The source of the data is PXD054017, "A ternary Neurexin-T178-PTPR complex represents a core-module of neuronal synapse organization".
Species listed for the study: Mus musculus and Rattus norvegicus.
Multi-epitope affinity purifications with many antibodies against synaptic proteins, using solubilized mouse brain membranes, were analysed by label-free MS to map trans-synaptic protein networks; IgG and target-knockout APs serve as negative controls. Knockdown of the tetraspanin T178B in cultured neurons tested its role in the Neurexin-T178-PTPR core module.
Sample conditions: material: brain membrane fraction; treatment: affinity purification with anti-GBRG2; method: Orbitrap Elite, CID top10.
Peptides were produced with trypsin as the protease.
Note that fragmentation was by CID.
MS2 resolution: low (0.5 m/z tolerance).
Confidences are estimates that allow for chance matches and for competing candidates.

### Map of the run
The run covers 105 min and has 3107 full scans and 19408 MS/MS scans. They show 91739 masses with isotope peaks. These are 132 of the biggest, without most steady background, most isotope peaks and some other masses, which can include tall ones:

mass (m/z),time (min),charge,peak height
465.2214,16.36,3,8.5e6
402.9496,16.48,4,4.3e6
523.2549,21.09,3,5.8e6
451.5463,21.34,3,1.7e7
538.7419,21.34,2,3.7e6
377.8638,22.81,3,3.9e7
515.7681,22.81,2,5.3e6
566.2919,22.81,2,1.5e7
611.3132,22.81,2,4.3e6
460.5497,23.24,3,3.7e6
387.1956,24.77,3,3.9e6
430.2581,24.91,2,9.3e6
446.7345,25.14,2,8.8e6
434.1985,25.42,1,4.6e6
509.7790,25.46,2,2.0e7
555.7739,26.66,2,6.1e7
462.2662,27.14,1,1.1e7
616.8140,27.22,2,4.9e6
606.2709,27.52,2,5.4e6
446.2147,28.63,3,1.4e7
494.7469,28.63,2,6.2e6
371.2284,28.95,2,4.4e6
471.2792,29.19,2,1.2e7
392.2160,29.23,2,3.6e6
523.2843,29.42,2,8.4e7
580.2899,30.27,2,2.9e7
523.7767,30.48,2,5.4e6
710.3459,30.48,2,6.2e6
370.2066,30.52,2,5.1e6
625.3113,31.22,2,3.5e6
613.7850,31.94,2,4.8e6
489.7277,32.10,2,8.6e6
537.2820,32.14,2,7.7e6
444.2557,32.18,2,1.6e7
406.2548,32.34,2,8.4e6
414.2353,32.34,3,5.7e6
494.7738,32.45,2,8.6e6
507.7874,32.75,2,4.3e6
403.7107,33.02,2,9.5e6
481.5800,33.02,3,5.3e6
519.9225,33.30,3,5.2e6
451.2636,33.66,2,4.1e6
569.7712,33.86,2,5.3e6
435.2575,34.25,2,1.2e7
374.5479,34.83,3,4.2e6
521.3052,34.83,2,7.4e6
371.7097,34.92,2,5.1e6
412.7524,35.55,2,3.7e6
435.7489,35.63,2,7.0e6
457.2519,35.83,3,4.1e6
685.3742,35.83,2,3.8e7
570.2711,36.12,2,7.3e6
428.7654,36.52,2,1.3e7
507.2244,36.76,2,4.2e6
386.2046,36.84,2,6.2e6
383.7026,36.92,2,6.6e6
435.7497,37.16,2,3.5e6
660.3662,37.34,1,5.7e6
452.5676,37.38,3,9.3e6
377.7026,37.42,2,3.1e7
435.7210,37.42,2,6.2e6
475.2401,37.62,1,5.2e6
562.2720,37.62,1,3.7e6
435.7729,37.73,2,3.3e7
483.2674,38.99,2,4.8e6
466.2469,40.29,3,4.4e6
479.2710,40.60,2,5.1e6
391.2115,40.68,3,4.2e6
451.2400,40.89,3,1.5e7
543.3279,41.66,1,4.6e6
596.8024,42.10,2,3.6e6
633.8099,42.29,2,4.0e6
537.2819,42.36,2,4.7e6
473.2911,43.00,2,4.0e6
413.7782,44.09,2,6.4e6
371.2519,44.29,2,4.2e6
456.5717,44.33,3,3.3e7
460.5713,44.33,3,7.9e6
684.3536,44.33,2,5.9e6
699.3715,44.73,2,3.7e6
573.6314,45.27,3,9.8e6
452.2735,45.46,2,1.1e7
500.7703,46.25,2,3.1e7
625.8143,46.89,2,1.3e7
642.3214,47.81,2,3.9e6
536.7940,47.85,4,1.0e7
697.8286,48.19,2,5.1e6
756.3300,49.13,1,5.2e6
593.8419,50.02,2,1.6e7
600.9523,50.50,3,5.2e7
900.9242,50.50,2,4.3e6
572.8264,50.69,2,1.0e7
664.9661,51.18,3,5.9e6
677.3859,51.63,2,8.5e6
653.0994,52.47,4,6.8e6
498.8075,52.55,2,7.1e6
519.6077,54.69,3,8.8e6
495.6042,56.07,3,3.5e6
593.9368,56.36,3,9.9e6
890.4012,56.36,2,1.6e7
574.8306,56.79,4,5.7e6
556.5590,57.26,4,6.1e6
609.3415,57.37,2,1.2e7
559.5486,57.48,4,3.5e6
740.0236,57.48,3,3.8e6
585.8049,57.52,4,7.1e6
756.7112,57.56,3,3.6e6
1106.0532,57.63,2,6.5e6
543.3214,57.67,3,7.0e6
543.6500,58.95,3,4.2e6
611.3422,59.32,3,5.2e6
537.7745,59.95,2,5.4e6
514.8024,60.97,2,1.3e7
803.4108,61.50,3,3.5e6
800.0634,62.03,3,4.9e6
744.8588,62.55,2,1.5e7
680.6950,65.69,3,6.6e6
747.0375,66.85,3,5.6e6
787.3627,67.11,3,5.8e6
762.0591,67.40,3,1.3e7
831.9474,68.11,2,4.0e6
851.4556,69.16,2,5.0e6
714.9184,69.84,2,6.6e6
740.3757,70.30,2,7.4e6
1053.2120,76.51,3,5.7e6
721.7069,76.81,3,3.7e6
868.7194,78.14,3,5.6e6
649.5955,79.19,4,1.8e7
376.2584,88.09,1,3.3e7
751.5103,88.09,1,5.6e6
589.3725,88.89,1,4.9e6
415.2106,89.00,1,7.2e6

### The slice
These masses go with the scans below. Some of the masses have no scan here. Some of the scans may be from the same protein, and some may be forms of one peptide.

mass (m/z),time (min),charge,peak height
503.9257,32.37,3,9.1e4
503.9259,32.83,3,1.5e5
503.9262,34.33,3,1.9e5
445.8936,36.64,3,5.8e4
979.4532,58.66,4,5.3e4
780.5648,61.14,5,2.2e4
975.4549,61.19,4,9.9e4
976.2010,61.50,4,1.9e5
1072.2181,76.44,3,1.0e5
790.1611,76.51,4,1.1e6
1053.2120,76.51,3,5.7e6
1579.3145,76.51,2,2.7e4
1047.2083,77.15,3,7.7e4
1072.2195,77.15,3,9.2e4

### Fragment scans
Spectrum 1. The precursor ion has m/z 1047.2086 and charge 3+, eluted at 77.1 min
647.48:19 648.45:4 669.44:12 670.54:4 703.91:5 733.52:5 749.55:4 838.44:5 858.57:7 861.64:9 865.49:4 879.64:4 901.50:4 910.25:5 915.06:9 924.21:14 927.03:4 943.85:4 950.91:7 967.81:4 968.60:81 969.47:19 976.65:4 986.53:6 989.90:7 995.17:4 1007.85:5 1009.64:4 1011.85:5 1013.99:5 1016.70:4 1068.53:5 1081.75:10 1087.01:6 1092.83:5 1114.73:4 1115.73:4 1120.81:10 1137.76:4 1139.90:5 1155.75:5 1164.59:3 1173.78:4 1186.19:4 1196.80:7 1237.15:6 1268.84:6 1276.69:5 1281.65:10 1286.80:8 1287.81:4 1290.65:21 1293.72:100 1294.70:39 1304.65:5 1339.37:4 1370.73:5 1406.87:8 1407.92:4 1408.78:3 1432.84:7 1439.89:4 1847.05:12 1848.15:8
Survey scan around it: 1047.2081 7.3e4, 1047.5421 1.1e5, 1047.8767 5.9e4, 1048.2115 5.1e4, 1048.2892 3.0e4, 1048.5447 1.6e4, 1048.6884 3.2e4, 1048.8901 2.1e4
Fragment assignments:
- y5, 669.44
- y8, 968.60
- y9, 1081.75
- y10, 1196.80
- y11, 1293.72
- y11^2, 647.48
- y12, 1406.87
- y22^2, 1290.65
- b8, 858.57
- b9, 986.53
- b10, 1114.73
- b16, 1847.05
- b16^2, 924.21
- y11-NH3, 1276.69
- b16-H2O^2, 915.06
- y22-H2O^2 or y22-NH3^2, 1281.65
- y5 13C, 670.54
- y8 13C, 969.47
- y11 13C, 1294.70
- y12 13C, 1407.92
- b16 13C, 1848.15
Candidate peptides:
* YLS[Dehydrated]SQPSIQKPEVFFLPDLPTTPYFSR (confidence 15%)
* YLSS[Dehydrated]QPSIQKPEVFFLPDLPTTPYFSR (confidence 15%)
From: Aspartate beta-hydroxylase domain-containing protein 2 (Asphd2, Q80VP9), if the peptide is right

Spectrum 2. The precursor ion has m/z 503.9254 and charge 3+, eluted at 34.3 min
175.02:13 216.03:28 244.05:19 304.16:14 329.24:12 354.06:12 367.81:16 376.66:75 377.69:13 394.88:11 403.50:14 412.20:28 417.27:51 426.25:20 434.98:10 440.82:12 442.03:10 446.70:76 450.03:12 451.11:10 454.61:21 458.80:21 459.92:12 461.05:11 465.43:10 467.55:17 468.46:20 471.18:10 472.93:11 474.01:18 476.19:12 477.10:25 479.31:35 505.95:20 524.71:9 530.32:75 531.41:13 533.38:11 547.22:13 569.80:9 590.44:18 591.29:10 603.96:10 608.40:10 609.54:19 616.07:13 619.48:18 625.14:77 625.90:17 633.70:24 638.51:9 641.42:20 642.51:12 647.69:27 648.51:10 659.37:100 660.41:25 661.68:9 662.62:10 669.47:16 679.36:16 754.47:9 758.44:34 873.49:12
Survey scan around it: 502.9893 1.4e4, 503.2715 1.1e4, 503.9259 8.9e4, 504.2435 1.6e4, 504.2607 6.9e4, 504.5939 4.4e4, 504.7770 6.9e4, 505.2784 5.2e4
Fragment assignments:
- y1, 175.02
- y2, 304.16
- y3, 417.27
- y4, 530.32
- y5, 659.37
- y6, 758.44
- y7, 873.49
- y8^2, 505.95
- y9^2, 569.80
- y11^2, 669.47
- y11^3, 446.70
- b2, 244.05
- b6^2, 376.66
- b7^2, 426.25
- b9^2, 547.22
- b10^2, 603.96
- y4 13C, 531.41
- y5 13C, 660.41
Candidate peptides:
* D[Carbamidomethyl]AQKHDVELLER (confidence 50%)
* [Carbamidomethyl]-DAQKHDVELLER (confidence 35%)
From: Aspartate beta-hydroxylase domain-containing protein 2 (Asphd2, Q80VP9)

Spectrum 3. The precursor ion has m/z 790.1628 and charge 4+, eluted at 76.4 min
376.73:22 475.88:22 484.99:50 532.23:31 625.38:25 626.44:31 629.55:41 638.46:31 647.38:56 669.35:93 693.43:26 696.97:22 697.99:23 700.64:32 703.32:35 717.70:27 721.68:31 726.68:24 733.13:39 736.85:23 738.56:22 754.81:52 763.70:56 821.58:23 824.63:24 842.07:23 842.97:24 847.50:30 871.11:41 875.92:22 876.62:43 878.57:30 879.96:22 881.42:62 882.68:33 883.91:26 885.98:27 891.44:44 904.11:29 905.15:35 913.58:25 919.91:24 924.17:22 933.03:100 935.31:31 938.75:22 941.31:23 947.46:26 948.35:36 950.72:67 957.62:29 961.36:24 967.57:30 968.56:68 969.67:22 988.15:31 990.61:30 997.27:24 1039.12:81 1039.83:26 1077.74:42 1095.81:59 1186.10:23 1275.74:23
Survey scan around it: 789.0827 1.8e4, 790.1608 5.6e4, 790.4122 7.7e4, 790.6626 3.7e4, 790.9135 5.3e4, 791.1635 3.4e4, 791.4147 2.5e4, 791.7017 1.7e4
Fragment assignments:
- y5, 669.35
- y8, 968.56
- y8^2, 484.99
- y18^2, 1077.74
- y25^3, 961.36
- b16^2, 933.03
- b18^2, 1039.12
- b19^2, 1095.81
- y11-H2O, 1275.74
- b16-H2O^2, 924.17
- b15^2 or b8, 876.62
- y8 13C, 969.67
Candidate peptides:
* YLSSQPSIQKPEVFFLPDLPTTPYFSR (confidence 90%)
From: Aspartate beta-hydroxylase domain-containing protein 2 (Asphd2, Q80VP9)

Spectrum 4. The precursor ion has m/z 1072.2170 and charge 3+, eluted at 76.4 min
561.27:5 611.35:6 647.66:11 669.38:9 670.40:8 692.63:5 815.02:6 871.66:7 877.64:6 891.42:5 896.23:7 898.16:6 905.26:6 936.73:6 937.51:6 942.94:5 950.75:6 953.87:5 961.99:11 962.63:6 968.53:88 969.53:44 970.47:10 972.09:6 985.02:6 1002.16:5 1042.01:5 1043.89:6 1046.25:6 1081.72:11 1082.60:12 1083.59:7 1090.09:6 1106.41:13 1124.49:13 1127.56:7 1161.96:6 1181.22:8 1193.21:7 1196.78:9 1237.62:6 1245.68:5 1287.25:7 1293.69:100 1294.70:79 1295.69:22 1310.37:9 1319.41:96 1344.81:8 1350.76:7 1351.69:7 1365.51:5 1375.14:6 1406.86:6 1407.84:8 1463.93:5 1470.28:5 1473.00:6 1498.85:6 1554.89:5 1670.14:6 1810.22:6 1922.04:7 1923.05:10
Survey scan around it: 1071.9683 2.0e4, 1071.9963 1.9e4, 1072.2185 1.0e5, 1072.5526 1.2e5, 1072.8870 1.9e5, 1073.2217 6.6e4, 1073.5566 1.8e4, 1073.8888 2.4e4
Fragment assignments:
- y5, 669.38
- y8, 968.53
- y9, 1081.72
- y10, 1196.78
- y11, 1293.69
- y11^2, 647.66
- y12, 1406.86
- y17^2, 1042.01
- y18^2, 1106.41
- b16, 1922.04
- b16^2, 961.99
- b19^2, 1124.49
- b5-H2O, 561.27
- y8 13C, 969.53
- y11 13C, 1294.70
- b16 13C, 1923.05
Candidate peptides:
* YLSSQPSIQKPE[Carbamidomethyl]VFFLPDLPTTPYFSR (confidence 25%)
* YLSSQPSIQK[Carbamidomethyl]PEVFFLPDLPTTPYFSR (confidence 10%)
From: Aspartate beta-hydroxylase domain-containing protein 2 (Asphd2, Q80VP9), if the peptide is right

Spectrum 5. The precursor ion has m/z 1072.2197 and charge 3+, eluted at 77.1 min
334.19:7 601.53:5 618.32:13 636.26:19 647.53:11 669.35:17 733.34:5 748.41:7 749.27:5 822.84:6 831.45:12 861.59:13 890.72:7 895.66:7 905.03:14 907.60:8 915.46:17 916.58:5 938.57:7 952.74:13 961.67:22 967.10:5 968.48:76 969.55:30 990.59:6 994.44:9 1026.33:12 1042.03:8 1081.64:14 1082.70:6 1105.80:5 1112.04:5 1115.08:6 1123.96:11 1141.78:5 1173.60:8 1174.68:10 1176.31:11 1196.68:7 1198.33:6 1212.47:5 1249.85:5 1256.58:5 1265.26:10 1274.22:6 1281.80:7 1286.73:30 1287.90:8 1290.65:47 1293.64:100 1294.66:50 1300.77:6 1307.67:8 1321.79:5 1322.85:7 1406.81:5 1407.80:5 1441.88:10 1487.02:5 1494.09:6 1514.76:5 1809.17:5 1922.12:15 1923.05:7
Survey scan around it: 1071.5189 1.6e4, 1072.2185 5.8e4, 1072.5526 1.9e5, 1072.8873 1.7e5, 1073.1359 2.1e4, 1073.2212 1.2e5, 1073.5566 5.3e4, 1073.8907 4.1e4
Relative to scan 3, the neutral mass is about 57.02 Da heavier. Recurring here: scan 3's y5 and y8. Shifted by that mass, divided by the ion's charge: that scan's b16^2 to 961.67, b19^2 to 1123.96.
Fragment assignments:
- y5, 669.35
- y8, 968.48
- y9, 1081.64
- y10, 1196.68
- y11, 1293.64
- y11^2, 647.53
- y12, 1406.81
- y19^2, 1141.78
- y20^2, 1198.33
- y22^2, 1290.65
- b2, 334.19
- b5, 636.26
- b6, 733.34
- b11, 1286.73
- b13, 1514.76
- b14^2, 831.45
- b15^2, 905.03
- b16, 1922.12
- b16^2, 961.67
- b19^2, 1123.96
- b5-H2O, 618.32
- b8-H2O, 915.46
- b16-H2O^2, 952.74
- b19-H2O^2, 1115.08
- b8-H2O 13C, 916.58
- y8 13C, 969.55
- y9 13C, 1082.70
- b11 13C, 1287.90
- y11 13C, 1294.66
- b16 13C, 1923.05
Candidate peptides:
* [Carbamidomethyl]-YLSSQPSIQKPEVFFLPDLPTTPYFSR (confidence 65%)
From: Aspartate beta-hydroxylase domain-containing protein 2 (Asphd2, Q80VP9), if the peptide is right

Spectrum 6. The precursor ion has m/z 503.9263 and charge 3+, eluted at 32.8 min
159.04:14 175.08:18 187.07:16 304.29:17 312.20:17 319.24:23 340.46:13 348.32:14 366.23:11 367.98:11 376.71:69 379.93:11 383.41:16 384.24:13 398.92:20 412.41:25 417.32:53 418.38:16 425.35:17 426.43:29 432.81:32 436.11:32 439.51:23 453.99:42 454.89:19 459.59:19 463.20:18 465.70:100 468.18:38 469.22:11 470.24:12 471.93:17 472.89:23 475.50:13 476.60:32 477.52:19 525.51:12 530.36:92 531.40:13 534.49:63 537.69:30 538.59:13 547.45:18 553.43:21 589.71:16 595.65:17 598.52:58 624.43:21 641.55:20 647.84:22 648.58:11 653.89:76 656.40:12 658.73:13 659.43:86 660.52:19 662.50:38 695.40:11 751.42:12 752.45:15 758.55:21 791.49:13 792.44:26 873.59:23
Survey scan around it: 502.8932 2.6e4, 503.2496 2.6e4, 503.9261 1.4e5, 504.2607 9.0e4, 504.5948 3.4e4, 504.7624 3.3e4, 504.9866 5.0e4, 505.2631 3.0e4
Fragment assignments:
- y1, 175.08
- y2, 304.29
- y3, 417.32
- y4, 530.36
- y5, 659.43
- y6, 758.55
- y6^2, 379.93
- y7, 873.59
- y8^2, 534.49
- y9^2, 598.52
- y10^2, 662.50
- y11^3, 465.70
- b2, 187.07
- b5^2, 319.24
- b6, 752.45
- b6^2, 376.71
- b7^2, 426.43
- b9^2, 547.45
- y3 13C, 418.38
- y4 13C, 531.40
- y5 13C, 660.52
Candidate peptides:
* DAQKH[Carbamidomethyl]DVELLER (confidence 60%)
* DAQKHD[Carbamidomethyl]VELLER (confidence 5%)
From: Aspartate beta-hydroxylase domain-containing protein 2 (Asphd2, Q80VP9), if the peptide is right

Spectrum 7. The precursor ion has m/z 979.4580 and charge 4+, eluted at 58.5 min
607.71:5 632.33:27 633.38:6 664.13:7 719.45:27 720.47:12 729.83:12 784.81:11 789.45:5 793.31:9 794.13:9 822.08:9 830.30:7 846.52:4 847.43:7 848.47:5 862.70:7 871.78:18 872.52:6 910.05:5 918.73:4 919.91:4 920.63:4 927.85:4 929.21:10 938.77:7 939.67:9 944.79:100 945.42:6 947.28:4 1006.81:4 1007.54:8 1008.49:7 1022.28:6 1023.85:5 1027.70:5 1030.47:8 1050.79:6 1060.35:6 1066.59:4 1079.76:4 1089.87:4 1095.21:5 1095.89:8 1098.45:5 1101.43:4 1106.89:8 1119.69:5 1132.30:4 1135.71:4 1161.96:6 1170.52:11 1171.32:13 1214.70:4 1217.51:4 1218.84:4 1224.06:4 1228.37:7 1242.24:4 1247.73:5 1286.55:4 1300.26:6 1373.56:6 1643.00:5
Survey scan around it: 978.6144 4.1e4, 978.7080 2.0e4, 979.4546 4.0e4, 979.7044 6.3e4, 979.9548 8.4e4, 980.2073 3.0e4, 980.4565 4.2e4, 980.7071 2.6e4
Fragment assignments:
- y5, 632.33
- y6, 719.45
- y7, 847.43
- y8, 1007.54
- y9, 1170.52
- b13^2, 729.83
- b14^2, 793.31
- b15, 1643.00
- b15^2, 822.08
- b16^2, 871.78
- b17^2, 929.21
- y5 13C, 633.38
- y6 13C, 720.47
- y7 13C, 848.47
Candidate peptides:
* EQPRPHVSVNSLLQGVDANGLQNGSM[Oxidation]YC[Carbamidomethyl]QSPEC[Carbamidomethyl]AR (confidence 90%)
From: Aspartate beta-hydroxylase domain-containing protein 2 (Asphd2, Q80VP9)

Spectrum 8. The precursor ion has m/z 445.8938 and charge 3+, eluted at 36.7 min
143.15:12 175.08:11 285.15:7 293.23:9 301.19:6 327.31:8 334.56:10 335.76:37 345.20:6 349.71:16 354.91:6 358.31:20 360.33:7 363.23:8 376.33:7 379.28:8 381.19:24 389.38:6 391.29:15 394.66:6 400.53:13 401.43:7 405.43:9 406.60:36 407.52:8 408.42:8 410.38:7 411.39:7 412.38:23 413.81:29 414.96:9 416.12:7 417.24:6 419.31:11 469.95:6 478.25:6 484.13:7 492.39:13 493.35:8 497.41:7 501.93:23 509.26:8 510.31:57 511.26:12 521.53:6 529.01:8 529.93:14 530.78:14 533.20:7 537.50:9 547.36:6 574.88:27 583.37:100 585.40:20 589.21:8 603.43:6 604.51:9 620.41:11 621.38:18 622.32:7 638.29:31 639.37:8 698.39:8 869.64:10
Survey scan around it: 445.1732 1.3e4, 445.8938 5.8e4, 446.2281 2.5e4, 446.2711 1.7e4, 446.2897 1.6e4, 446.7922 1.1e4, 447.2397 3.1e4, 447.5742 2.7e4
Fragment assignments:
- y3, 381.19
- y4, 510.31
- y5, 638.29
- y6^2, 376.33
- y8^2, 501.93
- y9^2, 583.37
- b4, 585.40
- b4^2, 293.23
- b5, 698.39
- b5^2, 349.71
- b6^2, 413.81
- b7^2, 478.25
- y3-H2O, 363.23
- a1, 143.15
- y4 13C, 511.26
- y5 13C, 639.37
Candidate peptides:
* [Carbamidomethyl]-LYHNLQEYAK (confidence 65%)
* LYH[Carbamidomethyl]NLQEYAK (confidence 10%)
From: Aspartate beta-hydroxylase domain-containing protein 2 (Asphd2, Q80VP9), if the peptide is right

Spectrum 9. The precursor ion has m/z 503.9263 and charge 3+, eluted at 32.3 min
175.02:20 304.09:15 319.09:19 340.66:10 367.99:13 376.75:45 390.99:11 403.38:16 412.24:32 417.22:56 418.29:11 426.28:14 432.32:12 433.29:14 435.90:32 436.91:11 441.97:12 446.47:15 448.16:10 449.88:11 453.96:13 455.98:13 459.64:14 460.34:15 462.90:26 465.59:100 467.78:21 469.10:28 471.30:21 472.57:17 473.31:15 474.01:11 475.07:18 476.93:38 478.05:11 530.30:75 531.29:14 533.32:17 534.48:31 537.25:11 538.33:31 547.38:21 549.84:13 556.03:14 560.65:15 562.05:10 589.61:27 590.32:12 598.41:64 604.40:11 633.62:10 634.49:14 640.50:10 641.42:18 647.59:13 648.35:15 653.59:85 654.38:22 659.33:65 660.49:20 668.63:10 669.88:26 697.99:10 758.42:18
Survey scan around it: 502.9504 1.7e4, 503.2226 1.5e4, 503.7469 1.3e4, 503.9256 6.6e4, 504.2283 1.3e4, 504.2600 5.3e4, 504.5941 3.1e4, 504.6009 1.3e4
Fragment assignments:
- y1, 175.02
- y2, 304.09
- y3, 417.22
- y4, 530.30
- y5, 659.33
- y6, 758.42
- y8^2, 534.48
- y9^2, 598.41
- y11^2, 697.99
- y11^3, 465.59
- b5^2, 319.09
- b6^2, 376.75
- b7^2, 426.28
- b9^2, 547.38
- b9-H2O^2, 538.33
- y3 13C, 418.29
- y4 13C, 531.29
- y5 13C, 660.49
Candidate peptides:
* DAQKH[Carbamidomethyl]DVELLER (confidence 45%)
* DAQKHD[Carbamidomethyl]VELLER (confidence 25%)
* DAQK[Carbamidomethyl]HDVELLER (confidence 5%)
From: Aspartate beta-hydroxylase domain-containing protein 2 (Asphd2, Q80VP9), if the peptide is right

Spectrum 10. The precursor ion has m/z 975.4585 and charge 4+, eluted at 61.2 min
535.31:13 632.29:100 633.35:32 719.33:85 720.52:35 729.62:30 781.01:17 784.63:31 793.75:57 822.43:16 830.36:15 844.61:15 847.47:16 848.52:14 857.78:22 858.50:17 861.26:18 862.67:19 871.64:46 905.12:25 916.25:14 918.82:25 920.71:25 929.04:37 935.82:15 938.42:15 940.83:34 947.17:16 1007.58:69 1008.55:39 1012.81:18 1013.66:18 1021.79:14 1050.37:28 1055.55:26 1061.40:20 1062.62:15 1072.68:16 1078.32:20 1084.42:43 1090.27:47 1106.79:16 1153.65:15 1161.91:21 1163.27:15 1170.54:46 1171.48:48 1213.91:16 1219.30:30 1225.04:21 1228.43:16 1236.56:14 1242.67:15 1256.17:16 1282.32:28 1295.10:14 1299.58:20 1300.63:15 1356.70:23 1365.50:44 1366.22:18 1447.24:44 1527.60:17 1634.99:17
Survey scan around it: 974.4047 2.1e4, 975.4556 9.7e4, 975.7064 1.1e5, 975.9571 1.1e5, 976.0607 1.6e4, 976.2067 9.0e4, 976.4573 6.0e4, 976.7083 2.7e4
Relative to scan 7, the neutral mass is about 16.00 Da lighter. Shared peaks include that scan's b14^2, b16^2, b17^2, y5, y6, y7, y8 and y9.
Fragment assignments:
- y4, 535.31
- y5, 632.29
- y6, 719.33
- y7, 847.47
- y8, 1007.58
- y9, 1170.54
- b13^2, 729.62
- b14^2, 793.75
- b16^2, 871.64
- b17^2, 929.04
- b20^2, 1050.37
- b21^2, 1106.79
- b24^2, 1256.17
- b25^2, 1299.58
- b26^2, 1365.50
- b30^3, 1090.27
- y7-NH3, 830.36
- b7 or y14^2, 844.61
- b19^2 or y18^2, 1021.79
- y5 13C, 633.35
- y6 13C, 720.52
- y8 13C, 1008.55
Candidate peptides:
* EQPRPHVSVNSLLQGVDANGLQNGSMYC[Carbamidomethyl]QSPEC[Carbamidomethyl]AR (confidence 99%)
From: Aspartate beta-hydroxylase domain-containing protein 2 (Asphd2, Q80VP9)

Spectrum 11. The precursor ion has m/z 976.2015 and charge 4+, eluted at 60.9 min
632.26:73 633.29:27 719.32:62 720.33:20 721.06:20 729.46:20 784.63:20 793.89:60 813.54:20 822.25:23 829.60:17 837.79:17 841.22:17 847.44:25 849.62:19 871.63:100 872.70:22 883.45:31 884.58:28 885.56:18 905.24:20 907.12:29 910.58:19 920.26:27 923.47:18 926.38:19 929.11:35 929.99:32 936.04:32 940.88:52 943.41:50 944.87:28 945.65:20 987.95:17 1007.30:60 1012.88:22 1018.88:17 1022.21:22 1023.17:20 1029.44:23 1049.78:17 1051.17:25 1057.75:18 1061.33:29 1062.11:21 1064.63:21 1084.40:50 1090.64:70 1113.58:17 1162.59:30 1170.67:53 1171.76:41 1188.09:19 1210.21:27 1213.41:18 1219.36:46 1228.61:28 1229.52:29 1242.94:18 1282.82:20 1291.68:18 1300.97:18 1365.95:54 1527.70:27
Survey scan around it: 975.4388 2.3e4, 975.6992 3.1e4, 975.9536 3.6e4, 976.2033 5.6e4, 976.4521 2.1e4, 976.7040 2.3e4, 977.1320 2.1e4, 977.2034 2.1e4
Fragment assignments:
- y5, 632.26
- y6, 719.32
- y7, 847.44
- y8, 1007.30
- b13^2, 729.46
- b14^2, 793.89
- b15^2, 822.25
- b16^2, 871.63
- b17^2, 929.11
- b23^2, 1228.61
- b26^2, 1365.95
- b28^2, 1527.70
- b29^3, 1061.33
- b22^2 or y9, 1170.67
- b23-H2O^2 or b33^3, 1219.36
- y5 13C, 633.29
- y6 13C, 720.33
Candidate peptides:
* EQPRPHVSVNSLLQGVDANGLQN[Deamidated]GSMYC[Carbamidomethyl]QSPEC[Carbamidomethyl]AR selected as M+2 (confidence 70%)
* EQPRPHVSVNSLLQGVDAN[Deamidated]GLQNGSMYC[Carbamidomethyl]QSPEC[Carbamidomethyl]AR selected as M+2 (confidence 10%)
From: Aspartate beta-hydroxylase domain-containing protein 2 (Asphd2, Q80VP9), if the peptide is right

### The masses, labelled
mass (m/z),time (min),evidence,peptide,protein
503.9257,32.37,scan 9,DAQKH[Carbamidomethyl]DVELLER (only a guess),"Asphd2, if the peptide is right"
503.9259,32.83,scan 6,DAQKH[Carbamidomethyl]DVELLER (uncertain),"Asphd2, if the peptide is right"
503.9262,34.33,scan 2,D[Carbamidomethyl]AQKHDVELLER (site uncertain),Asphd2
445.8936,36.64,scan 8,[Carbamidomethyl]-LYHNLQEYAK (uncertain),"Asphd2, if the peptide is right"
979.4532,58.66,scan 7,EQPRPHVSVNSLLQGVDANGLQNGSM[Oxidation]YC[Carbamidomethyl]QSPEC[Carbamidomethyl]AR,Asphd2
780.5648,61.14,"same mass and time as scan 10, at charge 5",EQPRPHVSVNSLLQGVDANGLQNGSMYC[Carbamidomethyl]QSPEC[Carbamidomethyl]AR,Asphd2
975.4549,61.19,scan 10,EQPRPHVSVNSLLQGVDANGLQNGSMYC[Carbamidomethyl]QSPEC[Carbamidomethyl]AR,Asphd2
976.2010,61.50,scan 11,EQPRPHVSVNSLLQGVDANGLQN[Deamidated]GSMYC[Carbamidomethyl]QSPEC[Carbamidomethyl]AR selected as M+2 (uncertain),"Asphd2, if the peptide is right"
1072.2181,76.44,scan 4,YLSSQPSIQKPE[Carbamidomethyl]VFFLPDLPTTPYFSR (only a guess),"Asphd2, if the peptide is right"
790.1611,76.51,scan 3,YLSSQPSIQKPEVFFLPDLPTTPYFSR,Asphd2
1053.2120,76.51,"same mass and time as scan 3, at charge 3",YLSSQPSIQKPEVFFLPDLPTTPYFSR,Asphd2
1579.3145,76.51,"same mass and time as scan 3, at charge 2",YLSSQPSIQKPEVFFLPDLPTTPYFSR,Asphd2
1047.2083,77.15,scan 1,YLS[Dehydrated]SQPSIQKPEVFFLPDLPTTPYFSR (only a guess),"Asphd2, if the peptide is right"
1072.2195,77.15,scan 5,[Carbamidomethyl]-YLSSQPSIQKPEVFFLPDLPTTPYFSR (uncertain),"Asphd2, if the peptide is right"

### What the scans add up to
- Scans 2, 3, 7 and 10: 3 peptides of Aspartate beta-hydroxylase domain-containing protein 2 (Asphd2, Q80VP9). These scans cover residues 55-89 and 129-167 of its 343 residues. Scans 1, 4, 5, 6, 8, 9 and 11 may belong here too.